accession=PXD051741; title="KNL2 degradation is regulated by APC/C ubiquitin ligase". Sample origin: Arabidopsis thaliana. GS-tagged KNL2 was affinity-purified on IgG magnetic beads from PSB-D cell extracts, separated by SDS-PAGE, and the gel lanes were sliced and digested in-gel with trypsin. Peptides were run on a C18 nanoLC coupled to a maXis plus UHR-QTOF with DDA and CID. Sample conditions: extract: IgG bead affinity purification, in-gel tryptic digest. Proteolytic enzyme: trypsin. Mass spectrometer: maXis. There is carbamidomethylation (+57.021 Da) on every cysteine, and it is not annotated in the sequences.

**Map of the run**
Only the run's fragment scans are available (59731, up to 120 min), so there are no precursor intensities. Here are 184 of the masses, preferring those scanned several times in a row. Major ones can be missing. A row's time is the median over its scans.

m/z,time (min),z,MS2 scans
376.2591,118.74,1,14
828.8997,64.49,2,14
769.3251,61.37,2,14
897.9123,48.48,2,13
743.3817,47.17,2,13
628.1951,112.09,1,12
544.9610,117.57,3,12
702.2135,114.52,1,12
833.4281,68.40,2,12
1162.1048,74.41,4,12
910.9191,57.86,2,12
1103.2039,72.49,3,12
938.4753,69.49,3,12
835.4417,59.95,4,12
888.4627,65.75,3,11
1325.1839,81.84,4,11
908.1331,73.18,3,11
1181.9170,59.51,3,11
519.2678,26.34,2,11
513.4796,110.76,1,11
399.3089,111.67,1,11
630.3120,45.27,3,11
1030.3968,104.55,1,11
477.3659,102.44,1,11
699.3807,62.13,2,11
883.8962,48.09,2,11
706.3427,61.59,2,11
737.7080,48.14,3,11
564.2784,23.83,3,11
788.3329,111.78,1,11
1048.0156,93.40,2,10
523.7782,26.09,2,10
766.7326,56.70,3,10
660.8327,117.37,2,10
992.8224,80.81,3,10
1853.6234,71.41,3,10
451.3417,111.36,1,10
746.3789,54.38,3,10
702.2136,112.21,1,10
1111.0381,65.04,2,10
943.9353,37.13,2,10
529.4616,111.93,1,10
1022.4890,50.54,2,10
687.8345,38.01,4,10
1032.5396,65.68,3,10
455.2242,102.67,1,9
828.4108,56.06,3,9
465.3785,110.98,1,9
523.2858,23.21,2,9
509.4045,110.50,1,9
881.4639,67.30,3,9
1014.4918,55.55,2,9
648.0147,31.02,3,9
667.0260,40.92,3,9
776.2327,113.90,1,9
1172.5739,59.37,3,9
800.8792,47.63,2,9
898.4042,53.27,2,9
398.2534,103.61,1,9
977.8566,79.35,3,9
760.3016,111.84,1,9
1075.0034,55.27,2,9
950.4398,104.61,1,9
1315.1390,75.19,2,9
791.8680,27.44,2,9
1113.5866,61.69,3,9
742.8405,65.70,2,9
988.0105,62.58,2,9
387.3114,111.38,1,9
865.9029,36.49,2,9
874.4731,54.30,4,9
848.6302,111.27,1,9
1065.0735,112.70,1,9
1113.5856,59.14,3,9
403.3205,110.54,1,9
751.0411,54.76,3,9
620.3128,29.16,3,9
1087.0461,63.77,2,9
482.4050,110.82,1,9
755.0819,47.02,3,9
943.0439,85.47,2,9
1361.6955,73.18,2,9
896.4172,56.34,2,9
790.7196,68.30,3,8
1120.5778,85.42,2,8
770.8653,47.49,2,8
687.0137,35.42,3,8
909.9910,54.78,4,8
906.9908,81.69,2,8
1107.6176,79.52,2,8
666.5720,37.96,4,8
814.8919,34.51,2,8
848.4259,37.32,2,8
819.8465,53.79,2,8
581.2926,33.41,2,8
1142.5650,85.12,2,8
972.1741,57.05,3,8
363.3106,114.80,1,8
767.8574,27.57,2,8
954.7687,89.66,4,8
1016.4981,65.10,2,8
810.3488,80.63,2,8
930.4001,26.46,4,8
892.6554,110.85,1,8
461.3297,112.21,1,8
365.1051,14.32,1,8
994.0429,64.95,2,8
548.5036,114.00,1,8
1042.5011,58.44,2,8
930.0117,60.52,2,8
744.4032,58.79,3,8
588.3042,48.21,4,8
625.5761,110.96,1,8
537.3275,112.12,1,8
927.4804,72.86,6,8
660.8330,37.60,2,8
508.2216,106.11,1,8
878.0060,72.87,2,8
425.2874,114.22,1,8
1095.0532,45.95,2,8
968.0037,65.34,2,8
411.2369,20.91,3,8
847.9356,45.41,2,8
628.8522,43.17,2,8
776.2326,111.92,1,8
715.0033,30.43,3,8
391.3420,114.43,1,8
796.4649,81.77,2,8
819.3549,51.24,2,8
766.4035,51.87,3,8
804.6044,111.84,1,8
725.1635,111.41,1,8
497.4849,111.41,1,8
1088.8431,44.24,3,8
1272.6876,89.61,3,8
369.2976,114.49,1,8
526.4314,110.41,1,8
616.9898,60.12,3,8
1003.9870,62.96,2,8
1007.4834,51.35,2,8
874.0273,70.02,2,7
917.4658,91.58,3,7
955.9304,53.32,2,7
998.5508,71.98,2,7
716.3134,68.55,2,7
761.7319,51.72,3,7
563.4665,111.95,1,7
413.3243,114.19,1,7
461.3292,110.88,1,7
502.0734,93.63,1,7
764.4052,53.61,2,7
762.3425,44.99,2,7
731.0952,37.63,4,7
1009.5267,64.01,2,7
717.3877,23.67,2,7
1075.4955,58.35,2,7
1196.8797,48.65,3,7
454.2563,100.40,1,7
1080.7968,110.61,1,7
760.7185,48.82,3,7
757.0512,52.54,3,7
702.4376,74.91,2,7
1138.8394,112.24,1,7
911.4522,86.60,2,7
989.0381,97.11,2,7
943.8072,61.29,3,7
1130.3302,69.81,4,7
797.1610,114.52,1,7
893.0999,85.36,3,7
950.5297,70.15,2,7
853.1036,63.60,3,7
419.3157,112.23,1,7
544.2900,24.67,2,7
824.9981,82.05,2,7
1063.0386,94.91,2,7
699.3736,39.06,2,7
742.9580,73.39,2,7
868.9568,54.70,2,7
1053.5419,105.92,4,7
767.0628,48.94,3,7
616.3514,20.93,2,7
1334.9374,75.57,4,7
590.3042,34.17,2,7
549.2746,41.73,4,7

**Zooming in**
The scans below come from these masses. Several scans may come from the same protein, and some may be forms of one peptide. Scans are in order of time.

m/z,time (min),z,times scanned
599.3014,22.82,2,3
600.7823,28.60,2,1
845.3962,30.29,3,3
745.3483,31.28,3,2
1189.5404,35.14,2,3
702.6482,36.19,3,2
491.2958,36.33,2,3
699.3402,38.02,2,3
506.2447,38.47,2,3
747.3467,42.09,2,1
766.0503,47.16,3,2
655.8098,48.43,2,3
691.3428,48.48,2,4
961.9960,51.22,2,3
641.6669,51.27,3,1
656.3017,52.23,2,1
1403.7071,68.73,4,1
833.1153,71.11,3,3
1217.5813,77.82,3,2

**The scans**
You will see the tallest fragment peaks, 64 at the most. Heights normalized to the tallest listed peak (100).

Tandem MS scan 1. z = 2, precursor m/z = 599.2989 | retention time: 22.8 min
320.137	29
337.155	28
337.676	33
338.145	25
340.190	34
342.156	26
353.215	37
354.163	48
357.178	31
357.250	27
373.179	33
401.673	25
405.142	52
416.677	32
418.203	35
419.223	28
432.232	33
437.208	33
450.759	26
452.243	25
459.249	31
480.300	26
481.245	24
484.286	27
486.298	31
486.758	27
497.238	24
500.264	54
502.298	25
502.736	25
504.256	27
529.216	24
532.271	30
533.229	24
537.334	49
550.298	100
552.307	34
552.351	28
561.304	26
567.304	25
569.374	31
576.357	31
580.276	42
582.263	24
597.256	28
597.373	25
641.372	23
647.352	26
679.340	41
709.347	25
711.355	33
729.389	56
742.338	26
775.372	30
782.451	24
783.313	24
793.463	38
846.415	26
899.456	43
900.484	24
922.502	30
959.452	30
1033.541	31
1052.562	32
Annotated peaks:
b3: 405.142
y7: 793.463
y9-17: 1033.541
y8: 922.502
y4: 480.300
precursor-64^2+: 567.304
Plausible peptides: {"M(+15.99)QELAEHVPK": "85%"}
Protein: DNA replication licensing factor MCM7 (MCM7, P43299)

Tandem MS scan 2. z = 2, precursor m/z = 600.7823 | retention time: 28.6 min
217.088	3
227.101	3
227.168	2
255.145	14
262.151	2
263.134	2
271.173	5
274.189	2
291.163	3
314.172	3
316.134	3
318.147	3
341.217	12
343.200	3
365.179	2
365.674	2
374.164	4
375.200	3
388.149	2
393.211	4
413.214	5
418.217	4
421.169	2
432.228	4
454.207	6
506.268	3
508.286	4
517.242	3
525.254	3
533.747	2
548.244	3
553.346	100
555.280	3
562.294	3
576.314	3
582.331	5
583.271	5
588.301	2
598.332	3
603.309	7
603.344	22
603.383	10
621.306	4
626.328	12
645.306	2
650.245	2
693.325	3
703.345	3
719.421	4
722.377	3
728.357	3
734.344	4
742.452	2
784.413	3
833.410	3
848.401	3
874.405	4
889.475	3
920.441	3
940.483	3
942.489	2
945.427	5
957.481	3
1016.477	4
Annotated peaks:
y9: 945.427
y10: 1016.477
y8: 874.405
y3: 291.163
y5: 555.280
Plausible peptides: {"SPAAGFDYTSGK": "90%"}
Protein: Prolyl endopeptidase-like (AXX17_At5g67000, A0A178UJP3)

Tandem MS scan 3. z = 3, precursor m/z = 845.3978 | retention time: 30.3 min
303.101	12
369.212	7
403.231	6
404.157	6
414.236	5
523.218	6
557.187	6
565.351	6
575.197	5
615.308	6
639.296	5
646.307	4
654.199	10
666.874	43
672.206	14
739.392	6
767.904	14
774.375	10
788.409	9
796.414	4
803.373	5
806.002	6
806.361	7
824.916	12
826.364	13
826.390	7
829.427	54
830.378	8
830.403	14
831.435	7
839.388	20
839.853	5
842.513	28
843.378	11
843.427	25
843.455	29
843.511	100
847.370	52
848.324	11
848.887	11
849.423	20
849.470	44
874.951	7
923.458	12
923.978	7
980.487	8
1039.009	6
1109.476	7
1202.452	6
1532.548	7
Annotated peaks:
y11^2+: 666.874
y7: 842.513
precursor-18^3+: 839.388
y13^2+: 767.904
b7-17: 672.206
y16^2+: 923.458
y17^2+: 980.487
y15^2+: 874.951
b12: 1202.452
b6-18: 557.187
b6: 575.197
Plausible peptides: {"ADDGTDNPDVSDPHQQIPSEIKR": "90%"}
Protein: DNA replication licensing factor MCM7 (MCM7, P43299)

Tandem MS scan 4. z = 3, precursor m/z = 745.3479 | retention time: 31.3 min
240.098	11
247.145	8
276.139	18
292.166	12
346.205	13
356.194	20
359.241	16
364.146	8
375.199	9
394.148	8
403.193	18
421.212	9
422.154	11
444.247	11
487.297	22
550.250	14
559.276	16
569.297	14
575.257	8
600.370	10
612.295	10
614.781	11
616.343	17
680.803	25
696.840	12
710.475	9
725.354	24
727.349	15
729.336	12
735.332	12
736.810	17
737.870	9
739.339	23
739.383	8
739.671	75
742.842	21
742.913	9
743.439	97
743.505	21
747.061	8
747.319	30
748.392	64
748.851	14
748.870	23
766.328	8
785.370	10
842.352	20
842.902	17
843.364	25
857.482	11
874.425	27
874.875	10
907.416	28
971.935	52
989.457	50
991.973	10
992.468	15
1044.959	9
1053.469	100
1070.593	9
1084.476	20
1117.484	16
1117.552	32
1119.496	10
Annotated peaks:
y16^2+: 1053.469
precursor-17^3+: 739.671
y15^2+: 971.935
y8: 989.457
y9: 1117.552
y14^2+: 907.416
y7: 874.425
b10^2+: 680.803
precursor-18^3+: 739.339
y4: 487.297
b6: 842.352
b3-18: 403.193
b11-17^2+: 736.810
y13^2+: 842.902
y5: 616.343
b8: 1117.484
y3: 359.241
y9^2+: 559.276
b4: 550.250
y11^2+: 696.840
b2: 292.166
b9-17^2+: 614.781
int(YEE): 422.154
b3: 421.212
y16-17^2+: 1044.959
Plausible peptides: {"KYEEYEFQKDEEEQIAR": "99%"}
Protein: DNA replication licensing factor MCM7 (MCM7, P43299)

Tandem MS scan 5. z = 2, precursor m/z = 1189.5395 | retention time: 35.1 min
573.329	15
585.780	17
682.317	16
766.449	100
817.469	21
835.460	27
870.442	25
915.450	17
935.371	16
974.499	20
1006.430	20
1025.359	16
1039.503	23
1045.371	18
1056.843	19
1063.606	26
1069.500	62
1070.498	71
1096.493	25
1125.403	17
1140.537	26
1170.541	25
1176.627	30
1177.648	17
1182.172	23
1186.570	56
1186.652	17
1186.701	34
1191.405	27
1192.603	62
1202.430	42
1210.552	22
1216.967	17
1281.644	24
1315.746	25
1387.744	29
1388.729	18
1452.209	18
Annotated peaks:
b12: 1202.430
y10: 1176.627
y20^2+: 1096.493
y5: 573.329
Plausible peptides: {"ADDGTDNPDVSDPHQQIPSEIK": "60%"}
Protein: DNA replication licensing factor MCM7 (MCM7, P43299), if the peptide is right

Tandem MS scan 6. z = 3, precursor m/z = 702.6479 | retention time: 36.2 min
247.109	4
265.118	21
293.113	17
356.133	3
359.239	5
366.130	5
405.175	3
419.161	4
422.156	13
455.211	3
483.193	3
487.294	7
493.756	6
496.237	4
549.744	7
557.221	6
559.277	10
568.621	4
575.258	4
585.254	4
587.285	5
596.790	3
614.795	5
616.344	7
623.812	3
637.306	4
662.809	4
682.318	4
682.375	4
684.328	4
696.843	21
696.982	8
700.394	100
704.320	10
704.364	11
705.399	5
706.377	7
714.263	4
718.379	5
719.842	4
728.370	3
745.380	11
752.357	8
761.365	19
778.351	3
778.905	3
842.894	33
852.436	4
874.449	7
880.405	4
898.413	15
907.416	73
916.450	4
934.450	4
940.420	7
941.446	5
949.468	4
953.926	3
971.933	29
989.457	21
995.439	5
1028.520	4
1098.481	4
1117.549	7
Against scan 4, the neutral mass is about 128.10 Da lighter. Recurring here: scan 4's y5, y8, y9, y9^2+, y11^2+, y13^2+, y14^2+ and y15^2+. Shifted by that mass: that scan's b3 to 293.113 (b2 here), b4 to 422.156 (b3 here), b6 to 714.263 (b5 here).
Annotated peaks:
y14^2+: 907.416
y13^2+: 842.894
y15^2+: 971.933
y8: 989.457
a2: 265.118
y11^2+: 696.843
y12^2+: 761.365
b2: 293.113
y14-18^2+: 898.413
b3: 422.156
y6: 745.380
y9^2+: 559.277
precursor-17^3+: 696.982
y12-18^2+: 752.357
y4: 487.294
y9: 1117.549
y5: 616.344
y10-17^2+: 614.795
y3: 359.239
b5: 714.263
int(EFQ): 405.175
Plausible peptides: {"YEEYEFQKDEEEQIAR": "99%"}
Protein: DNA replication licensing factor MCM7 (MCM7, P43299)

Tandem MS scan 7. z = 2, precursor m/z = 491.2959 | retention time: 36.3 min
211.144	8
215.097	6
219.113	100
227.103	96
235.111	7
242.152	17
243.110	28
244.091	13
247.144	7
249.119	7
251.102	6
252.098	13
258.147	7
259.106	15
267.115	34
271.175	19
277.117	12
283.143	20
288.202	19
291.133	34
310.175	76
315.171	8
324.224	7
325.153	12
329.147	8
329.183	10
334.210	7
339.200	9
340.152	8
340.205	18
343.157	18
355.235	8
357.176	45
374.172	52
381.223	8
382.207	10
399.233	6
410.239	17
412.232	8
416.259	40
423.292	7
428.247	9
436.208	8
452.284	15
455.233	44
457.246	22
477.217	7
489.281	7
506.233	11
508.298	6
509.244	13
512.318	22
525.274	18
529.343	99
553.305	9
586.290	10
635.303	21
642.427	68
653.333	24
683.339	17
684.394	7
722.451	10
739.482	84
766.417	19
Annotated peaks:
y4: 529.343
y6: 739.482
y5: 642.427
y3: 416.259
b3: 243.110
y4-17: 512.318
y2: 288.202
y2-17: 271.175
int(PILQ): 452.284
y6-17: 722.451
int(GNPI): 382.207
int(ILQ): 355.235
int(PIL): 324.224
y3-17: 399.233
Plausible peptides: {"AGNPILQLR": "99%"}
Protein: DNA replication licensing factor MCM7 (MCM7, P43299)

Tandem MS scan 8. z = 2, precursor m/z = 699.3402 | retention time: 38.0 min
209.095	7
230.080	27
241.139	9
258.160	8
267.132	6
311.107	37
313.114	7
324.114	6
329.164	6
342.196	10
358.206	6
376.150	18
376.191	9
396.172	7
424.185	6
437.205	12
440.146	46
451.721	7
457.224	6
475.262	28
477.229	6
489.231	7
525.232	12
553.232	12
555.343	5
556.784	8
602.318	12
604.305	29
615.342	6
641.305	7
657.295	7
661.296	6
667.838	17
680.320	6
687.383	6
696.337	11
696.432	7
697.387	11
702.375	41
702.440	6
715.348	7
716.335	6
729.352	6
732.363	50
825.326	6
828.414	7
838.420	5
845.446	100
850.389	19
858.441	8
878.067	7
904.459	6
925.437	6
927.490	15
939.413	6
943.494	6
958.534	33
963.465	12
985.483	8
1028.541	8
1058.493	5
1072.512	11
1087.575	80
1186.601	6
Annotated peaks:
y7: 845.446
y9: 1087.575
y6: 732.363
b3: 440.146
b2: 311.107
y8: 958.534
y5: 604.305
y4: 475.262
b3-64: 376.150
b4: 553.232
b5-64: 602.318
y3: 376.191
y7-17: 828.414
b4-64: 489.231
Plausible peptides: {"YM(+15.99)EILQEVSNR": "99%"}
Protein: DNA replication licensing factor MCM7 (MCM7, P43299)

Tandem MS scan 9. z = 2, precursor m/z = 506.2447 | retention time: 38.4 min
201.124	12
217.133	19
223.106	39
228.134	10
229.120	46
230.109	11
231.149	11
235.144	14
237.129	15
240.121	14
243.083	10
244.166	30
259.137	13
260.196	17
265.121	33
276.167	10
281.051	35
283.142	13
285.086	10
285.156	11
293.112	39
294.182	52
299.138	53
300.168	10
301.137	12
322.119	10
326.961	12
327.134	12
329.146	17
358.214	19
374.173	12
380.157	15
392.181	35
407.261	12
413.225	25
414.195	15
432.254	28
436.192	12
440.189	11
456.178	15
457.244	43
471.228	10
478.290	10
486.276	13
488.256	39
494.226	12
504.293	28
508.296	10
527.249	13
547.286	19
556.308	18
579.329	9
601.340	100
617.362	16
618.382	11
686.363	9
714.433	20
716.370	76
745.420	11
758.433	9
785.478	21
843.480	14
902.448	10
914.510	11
Annotated peaks:
a2: 299.138
y2: 294.182
y3: 457.244
y4: 556.308
b3: 456.178
b2: 327.134
Plausible peptides: {"YYEVYFK": "90%"}
Protein: DNA replication licensing factor MCM7 (MCM7, P43299)

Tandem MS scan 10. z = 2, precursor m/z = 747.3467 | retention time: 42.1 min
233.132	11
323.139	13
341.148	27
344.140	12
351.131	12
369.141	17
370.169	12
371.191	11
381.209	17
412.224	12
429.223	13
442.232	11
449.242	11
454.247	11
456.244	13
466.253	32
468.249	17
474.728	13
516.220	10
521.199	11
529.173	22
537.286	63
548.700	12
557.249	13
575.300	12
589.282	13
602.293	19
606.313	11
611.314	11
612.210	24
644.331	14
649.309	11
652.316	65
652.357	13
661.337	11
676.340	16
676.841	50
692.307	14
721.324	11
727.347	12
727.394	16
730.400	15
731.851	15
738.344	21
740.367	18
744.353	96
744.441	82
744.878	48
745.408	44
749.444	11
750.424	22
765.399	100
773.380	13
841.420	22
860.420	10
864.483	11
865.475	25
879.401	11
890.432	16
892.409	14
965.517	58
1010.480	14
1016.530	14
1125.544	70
Annotated peaks:
y7: 765.399
y10: 1125.544
y6: 652.316
y5: 537.286
y9: 965.517
y4: 466.253
a2: 341.148
b4-18: 612.210
b3: 529.173
precursor-18^2+: 738.344
b2: 369.141
b2-18: 351.131
Plausible peptides: {"(+42.01)-YYCTVIDAPGHR": "80%"}
Protein: Elongation factor 1-alpha 1 (A1, P0DH99), if the peptide is right

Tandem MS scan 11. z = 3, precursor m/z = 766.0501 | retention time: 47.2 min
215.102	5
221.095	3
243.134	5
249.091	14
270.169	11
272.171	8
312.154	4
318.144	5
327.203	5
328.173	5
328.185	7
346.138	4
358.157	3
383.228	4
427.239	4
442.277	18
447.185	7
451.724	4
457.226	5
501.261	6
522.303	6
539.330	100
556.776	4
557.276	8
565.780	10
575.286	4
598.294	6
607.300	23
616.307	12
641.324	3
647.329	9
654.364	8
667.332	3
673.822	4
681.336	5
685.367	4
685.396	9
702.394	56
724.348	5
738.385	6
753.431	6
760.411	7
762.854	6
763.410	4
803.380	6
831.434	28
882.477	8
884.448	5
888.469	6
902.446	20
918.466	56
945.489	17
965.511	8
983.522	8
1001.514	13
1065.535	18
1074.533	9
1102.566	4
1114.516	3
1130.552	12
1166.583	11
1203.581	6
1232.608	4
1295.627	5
Annotated peaks:
y5: 539.330
y8: 918.466
y6: 702.394
y7: 831.434
b11-18^2+: 607.300
b8: 902.446
y9: 1065.535
y4: 442.277
b2: 249.091
b9: 1001.514
b10: 1130.552
b11^2+: 616.307
y5^2+: 270.169
y10: 1166.583
b10^2+: 565.780
b5-18: 557.276
int(PTKPMV): 654.364
int(VVE): 328.185
b4: 447.185
y5-17: 522.303
b9^2+: 501.261
b7: 803.380
y13-18^2+: 738.385
y11: 1295.627
int(PTK): 327.203
b13-18^2+: 724.348
b10-18^2+: 556.776
b5: 575.286
y6-17: 685.367
int(PMVV): 427.239
a10: 1102.566
b8^2+: 451.724
a2: 221.095
Plausible peptides: {"M(+15.99)TPTKPMVVETFSEYPPLGR": "99%"}
Protein: Elongation factor 1-alpha 1 (A1, P0DH99)

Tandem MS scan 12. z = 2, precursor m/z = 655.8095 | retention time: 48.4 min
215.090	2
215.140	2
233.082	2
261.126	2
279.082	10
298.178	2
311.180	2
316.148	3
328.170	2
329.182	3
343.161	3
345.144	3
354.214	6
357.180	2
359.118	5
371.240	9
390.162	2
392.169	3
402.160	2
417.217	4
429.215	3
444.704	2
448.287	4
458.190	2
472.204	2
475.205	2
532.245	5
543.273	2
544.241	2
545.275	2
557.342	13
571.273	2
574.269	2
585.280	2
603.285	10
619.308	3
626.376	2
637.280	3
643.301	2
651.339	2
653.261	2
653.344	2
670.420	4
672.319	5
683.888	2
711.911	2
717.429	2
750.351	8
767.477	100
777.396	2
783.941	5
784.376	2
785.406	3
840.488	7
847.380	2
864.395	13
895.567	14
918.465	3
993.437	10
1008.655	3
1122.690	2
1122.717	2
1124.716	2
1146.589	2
Annotated peaks:
y8: 864.395
y9: 993.437
y6: 603.285
y7: 750.351
y5: 532.245
y4: 417.217
b4-18: 429.215
b5-17: 544.241
y6-18: 585.280
y3-18: 328.170
Plausible peptides: {"GFLENFADANGR": "99%"}
Protein: DNA replication licensing factor MCM7 (MCM7, P43299)

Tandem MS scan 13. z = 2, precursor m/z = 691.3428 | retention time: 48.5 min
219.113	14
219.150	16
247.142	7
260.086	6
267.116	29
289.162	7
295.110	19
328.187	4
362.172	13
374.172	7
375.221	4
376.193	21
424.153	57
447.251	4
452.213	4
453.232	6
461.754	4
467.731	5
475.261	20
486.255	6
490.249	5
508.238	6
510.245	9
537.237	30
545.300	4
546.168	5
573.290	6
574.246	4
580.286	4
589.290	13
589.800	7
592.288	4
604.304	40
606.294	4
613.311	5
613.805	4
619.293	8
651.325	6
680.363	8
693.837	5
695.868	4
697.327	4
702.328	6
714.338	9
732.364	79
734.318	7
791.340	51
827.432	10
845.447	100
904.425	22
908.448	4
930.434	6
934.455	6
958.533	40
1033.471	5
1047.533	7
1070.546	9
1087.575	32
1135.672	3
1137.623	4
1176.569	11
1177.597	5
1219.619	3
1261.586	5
Compared with scan 8, this peptide measures about 15.99 Da lighter. The peaks in common include scan 8's y3, y4, y5, y6, y7, y8 and y9. Shifted by that mass: scan 8's b2 to 295.110, b3 to 424.153, b4 to 537.237.
Annotated peaks:
y7: 845.447
y6: 732.364
b3: 424.153
y8: 958.533
y5: 604.304
y9: 1087.575
b4: 537.237
a2: 267.116
y3: 376.193
y4: 475.261
b2: 295.110
y7-18: 827.432
y9-17: 1070.546
y2: 289.162
int(MEI): 374.172
Plausible peptides: {"YMEILQEVSNR": "99%"}
Protein: DNA replication licensing factor MCM7 (MCM7, P43299)

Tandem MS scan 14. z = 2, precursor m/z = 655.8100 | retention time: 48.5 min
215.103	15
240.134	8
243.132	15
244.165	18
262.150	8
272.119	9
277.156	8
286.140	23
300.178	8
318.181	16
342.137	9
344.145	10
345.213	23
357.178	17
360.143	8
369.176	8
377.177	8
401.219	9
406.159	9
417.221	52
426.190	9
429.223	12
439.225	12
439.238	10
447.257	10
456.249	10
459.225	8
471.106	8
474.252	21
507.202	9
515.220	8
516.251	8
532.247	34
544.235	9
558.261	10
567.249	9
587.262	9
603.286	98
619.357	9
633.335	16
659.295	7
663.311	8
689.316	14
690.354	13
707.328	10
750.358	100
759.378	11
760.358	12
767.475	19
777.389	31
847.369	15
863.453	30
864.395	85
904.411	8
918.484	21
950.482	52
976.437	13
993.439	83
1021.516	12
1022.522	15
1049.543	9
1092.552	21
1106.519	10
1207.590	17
The same precursor as scan 12 and at about the same time. Recurring here: scan 12's y4, y5, y6, y7, y8 and y9.
Annotated peaks:
y7: 750.358
y6: 603.286
y8: 864.395
y9: 993.439
y4: 417.221
y5: 532.247
int(LEN): 357.178
b3: 318.181
y8-17: 847.369
y10: 1106.519
b5-17: 544.235
y5-17: 515.220
Plausible peptides: {"GFLENFADANGR": "99%"}
Protein: DNA replication licensing factor MCM7 (MCM7, P43299)

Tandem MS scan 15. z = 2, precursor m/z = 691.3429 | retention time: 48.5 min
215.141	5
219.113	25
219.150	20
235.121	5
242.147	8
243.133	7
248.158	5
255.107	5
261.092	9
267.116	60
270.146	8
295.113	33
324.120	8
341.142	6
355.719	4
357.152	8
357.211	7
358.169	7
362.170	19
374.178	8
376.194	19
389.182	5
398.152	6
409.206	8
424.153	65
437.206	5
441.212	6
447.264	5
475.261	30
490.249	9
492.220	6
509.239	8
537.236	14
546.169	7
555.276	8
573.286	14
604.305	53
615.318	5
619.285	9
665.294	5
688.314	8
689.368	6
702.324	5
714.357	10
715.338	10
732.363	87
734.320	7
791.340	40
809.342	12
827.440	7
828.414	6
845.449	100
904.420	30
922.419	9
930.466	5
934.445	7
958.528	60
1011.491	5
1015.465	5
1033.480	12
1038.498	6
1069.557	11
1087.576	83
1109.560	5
The same precursor as scan 13 and at about the same time. Shared peaks include scan 13's b4, y3, y4, y5, y6, y7, y8 and y9.
Annotated peaks:
y7: 845.449
y6: 732.363
y9: 1087.576
b3: 424.153
y8: 958.528
a2: 267.116
y5: 604.305
b2: 295.113
y4: 475.261
y3: 376.194
b4: 537.236
y9-18: 1069.557
y6-17: 715.338
y6-18: 714.357
int(ME): 261.092
int(LQ): 242.147
a4: 509.239
y6-17^2+: 358.169
int(EI): 243.133
y7-18: 827.440
y7-17: 828.414
int(EI-28): 215.141
Plausible peptides: {"YMEILQEVSNR": "99%"}
Protein: DNA replication licensing factor MCM7 (MCM7, P43299)

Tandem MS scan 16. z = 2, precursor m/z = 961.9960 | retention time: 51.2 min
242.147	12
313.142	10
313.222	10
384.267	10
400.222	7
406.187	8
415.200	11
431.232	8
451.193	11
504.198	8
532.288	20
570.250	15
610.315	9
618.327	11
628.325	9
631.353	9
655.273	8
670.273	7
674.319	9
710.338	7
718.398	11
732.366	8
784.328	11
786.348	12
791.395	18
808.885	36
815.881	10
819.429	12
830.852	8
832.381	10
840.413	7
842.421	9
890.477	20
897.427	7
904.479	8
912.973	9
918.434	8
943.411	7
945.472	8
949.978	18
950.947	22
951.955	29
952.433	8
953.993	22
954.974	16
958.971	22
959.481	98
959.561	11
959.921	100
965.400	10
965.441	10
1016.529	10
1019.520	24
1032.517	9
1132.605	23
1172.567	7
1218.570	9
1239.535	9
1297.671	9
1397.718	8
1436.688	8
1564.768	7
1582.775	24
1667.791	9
Annotated peaks:
y14: 1582.775
y9: 1019.520
y10: 1132.605
y8: 890.477
y4: 532.288
b8: 791.395
b3: 242.147
y7: 819.429
y6: 718.398
y5: 631.353
b7-18: 610.315
b7: 628.325
y3: 431.232
b9: 904.479
y14-18: 1564.768
Plausible peptides: {"AGLVADTYLEATSVTHFK": "99%"}
Protein: DNA replication licensing factor MCM7 (MCM7, P43299)

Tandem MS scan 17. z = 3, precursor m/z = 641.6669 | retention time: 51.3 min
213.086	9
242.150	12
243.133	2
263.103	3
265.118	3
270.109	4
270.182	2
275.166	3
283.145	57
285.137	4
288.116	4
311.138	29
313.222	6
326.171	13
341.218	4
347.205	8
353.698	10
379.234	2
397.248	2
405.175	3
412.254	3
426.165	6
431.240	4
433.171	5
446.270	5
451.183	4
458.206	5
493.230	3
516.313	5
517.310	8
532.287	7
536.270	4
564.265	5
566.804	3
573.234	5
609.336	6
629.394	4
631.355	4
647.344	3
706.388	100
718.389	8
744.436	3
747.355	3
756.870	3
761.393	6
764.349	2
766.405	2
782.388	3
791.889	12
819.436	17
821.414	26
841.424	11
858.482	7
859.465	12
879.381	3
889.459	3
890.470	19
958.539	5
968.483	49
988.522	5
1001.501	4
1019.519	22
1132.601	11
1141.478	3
The same neutral mass as scan 16, at another charge and at about the same time. The peaks in common include scan 16's y3, y4, y5, y6, y7, y8, y9 and y10.
Annotated peaks:
y9: 1019.519
y8: 890.470
y7: 819.436
y14^2+: 791.889
b3: 242.150
y10: 1132.601
y15^2+: 841.424
y6: 718.389
y4: 532.287
a4: 313.222
int(ADT): 288.116
int(ADTY): 451.183
int(ADT-18): 270.109
y3: 431.240
y9-18: 1001.501
y5: 631.355
b4: 341.218
int(DTYL): 493.230
b5: 412.254
y16-17^2+: 889.459
y10^2+: 566.804
int(GLV): 270.182
Plausible peptides: {"AGLVADTYLEATSVTHFK": "99%"}
Protein: DNA replication licensing factor MCM7 (MCM7, P43299)

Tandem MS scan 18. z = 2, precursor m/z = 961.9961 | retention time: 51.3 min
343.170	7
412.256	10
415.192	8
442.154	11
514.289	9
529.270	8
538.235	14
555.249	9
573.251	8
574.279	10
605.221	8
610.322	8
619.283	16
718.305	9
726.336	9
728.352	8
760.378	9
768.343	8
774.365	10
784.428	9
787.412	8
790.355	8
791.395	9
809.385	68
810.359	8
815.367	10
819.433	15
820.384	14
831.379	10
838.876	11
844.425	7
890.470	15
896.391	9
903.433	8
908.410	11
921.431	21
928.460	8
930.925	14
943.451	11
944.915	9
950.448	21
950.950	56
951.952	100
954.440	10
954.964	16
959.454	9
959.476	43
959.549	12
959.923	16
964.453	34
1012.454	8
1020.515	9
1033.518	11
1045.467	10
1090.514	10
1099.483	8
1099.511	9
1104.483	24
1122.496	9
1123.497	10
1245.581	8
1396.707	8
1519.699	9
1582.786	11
Same precursor as scan 16 and at about the same time. Shared peaks include that scan's b8, y7, y8 and y14.
Annotated peaks:
y8: 890.470
y7: 819.433
b10: 1033.518
y14: 1582.786
b5: 412.256
b8: 791.395
y12: 1396.707
b7-18: 610.322
Plausible peptides: {"AGLVADTYLEATSVTHFK": "90%"}
Protein: DNA replication licensing factor MCM7 (MCM7, P43299)

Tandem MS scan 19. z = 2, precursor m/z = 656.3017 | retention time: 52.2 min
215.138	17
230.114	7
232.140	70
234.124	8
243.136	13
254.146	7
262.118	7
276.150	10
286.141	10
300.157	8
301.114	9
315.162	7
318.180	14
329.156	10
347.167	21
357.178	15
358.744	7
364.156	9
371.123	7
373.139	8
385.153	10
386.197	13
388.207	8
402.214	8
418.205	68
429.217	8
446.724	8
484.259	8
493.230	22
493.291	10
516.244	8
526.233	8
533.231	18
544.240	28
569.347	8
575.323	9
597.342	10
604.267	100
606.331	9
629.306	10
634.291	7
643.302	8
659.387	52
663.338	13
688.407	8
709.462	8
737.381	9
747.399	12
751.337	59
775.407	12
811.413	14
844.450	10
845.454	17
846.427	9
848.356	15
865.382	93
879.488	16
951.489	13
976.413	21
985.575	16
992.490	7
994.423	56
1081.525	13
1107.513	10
Relative to scan 14, this peptide measures about 0.98 Da heavier. Recurring here: that scan's b3. Shifted by that mass: scan 14's y4 to 418.205, y5 to 533.231, y6 to 604.267, y7 to 751.337, y8 to 865.382.
Annotated peaks:
y6: 604.267
y8: 865.382
y2: 232.140
y4: 418.205
y7: 751.337
y9: 994.423
b5-17: 544.240
y3: 347.167
y9-18: 976.413
y5: 533.231
int(LE-28): 215.138
int(LEN): 357.178
y8-17: 848.356
b3: 318.180
int(LE): 243.136
y10: 1107.513
y3-18: 329.156
b4-18: 429.217
int(NF-28): 234.124
int(NF): 262.118
Plausible peptides: {"GFLENFADAN(+0.98)GR": "99%"}
Protein: DNA replication licensing factor MCM7 (MCM7, P43299)

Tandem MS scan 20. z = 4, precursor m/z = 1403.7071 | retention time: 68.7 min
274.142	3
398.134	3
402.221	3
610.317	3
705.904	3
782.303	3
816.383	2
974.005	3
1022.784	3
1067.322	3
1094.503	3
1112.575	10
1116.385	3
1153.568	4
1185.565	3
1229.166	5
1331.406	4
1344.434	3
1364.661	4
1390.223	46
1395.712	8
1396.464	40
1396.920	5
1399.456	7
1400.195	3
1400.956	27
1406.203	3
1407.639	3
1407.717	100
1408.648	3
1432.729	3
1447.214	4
Annotated peaks: nothing assigned
Plausible peptides: unknown

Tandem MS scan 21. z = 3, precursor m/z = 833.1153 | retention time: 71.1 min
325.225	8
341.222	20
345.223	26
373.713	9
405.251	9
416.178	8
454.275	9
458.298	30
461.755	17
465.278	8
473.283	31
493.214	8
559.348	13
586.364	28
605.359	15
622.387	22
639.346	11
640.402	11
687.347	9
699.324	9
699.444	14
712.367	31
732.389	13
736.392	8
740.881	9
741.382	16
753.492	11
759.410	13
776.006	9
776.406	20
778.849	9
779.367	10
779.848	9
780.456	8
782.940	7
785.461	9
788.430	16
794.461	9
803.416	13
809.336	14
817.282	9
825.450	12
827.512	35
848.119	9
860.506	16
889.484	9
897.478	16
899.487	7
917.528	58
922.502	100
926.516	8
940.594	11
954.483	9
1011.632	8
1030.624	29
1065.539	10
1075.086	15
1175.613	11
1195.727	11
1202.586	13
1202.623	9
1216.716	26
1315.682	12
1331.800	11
Annotated peaks:
y8: 922.502
y6: 712.367
y8^2+: 461.755
b15^2+: 788.430
y7: 825.450
b13: 1315.682
Plausible peptides: {"KVSPGDVVEFSGIFLPIPYTGFK": "60%"}
Protein: DNA replication licensing factor MCM7 (MCM7, P43299), if the peptide is right

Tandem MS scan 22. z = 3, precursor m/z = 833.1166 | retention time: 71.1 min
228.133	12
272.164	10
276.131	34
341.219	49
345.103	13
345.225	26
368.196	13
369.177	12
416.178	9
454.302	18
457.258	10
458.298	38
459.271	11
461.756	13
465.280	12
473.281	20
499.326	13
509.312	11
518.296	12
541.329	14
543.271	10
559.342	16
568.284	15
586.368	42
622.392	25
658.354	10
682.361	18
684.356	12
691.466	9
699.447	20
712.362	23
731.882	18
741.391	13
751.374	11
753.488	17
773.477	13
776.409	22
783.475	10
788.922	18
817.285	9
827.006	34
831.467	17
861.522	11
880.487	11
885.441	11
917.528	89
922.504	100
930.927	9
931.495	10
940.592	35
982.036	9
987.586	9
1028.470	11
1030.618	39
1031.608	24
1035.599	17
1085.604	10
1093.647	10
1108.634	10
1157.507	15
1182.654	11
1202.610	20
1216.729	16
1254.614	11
Annotated peaks:
y8: 922.504
y6: 712.362
b12: 1202.610
b14^2+: 731.882
y9: 1035.599
y8^2+: 461.756
y9^2+: 518.296
y10: 1182.654
b13^2+: 658.354
Plausible peptides: {"KVSPGDVVEFSGIFLPIPYTGFK": "60%"}
Protein: DNA replication licensing factor MCM7 (MCM7, P43299), if the peptide is right

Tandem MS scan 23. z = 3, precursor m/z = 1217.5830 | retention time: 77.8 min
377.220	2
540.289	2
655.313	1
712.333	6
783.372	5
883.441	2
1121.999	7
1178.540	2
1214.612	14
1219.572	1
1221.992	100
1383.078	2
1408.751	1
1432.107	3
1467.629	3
Annotated peaks:
y19^2+: 1121.999
y20^2+: 1178.540
b13: 1408.751
Plausible peptides: {"YVSIFSAAVDELLPEPTEAFPDDDHDILM(+15.99)TQR": "60%"}
Protein: DNA replication licensing factor MCM7 (MCM7, P43299), if the peptide is right

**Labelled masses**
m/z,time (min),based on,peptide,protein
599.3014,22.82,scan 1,M(+15.99)QELAEHVPK,MCM7
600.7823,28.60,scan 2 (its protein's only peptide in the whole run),SPAAGFDYTSGK,Prolyl endopeptidase-like (A0A178UJP3) (rests on one peptide)
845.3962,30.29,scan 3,ADDGTDNPDVSDPHQQIPSEIKR,MCM7
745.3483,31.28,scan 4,KYEEYEFQKDEEEQIAR,MCM7
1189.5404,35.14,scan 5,ADDGTDNPDVSDPHQQIPSEIK (uncertain),"MCM7, if the peptide is right"
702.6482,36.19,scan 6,YEEYEFQKDEEEQIAR,MCM7
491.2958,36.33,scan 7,AGNPILQLR,MCM7
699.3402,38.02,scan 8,YM(+15.99)EILQEVSNR,MCM7
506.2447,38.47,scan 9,YYEVYFK,MCM7
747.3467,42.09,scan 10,(+42.01)-YYCTVIDAPGHR (uncertain),"A1, if the peptide is right"
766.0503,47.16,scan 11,M(+15.99)TPTKPMVVETFSEYPPLGR,A1
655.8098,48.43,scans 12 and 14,GFLENFADANGR,MCM7
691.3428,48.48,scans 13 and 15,YMEILQEVSNR,MCM7
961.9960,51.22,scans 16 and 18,AGLVADTYLEATSVTHFK,MCM7
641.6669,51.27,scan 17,AGLVADTYLEATSVTHFK,MCM7
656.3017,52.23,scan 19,GFLENFADAN(+0.98)GR,MCM7
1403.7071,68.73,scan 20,not assigned,-
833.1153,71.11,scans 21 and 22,KVSPGDVVEFSGIFLPIPYTGFK (uncertain),"MCM7, if the peptide is right"
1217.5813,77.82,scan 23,YVSIFSAAVDELLPEPTEAFPDDDHDILM(+15.99)TQR (uncertain),"MCM7, if the peptide is right"

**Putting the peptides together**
- Scans 1, 3, 4, 6, 7, 8, 9, 12, 13, 14, 15, 16, 17, 18 and 19: 9 peptides of DNA replication licensing factor MCM7 (MCM7, P43299). These scans cover residues 15-26, 29-39, 104-133, 211-219, 231-240, 284-301 and 303-319 of its 716 residues. Scans 5, 21, 22 and 23 may belong here too.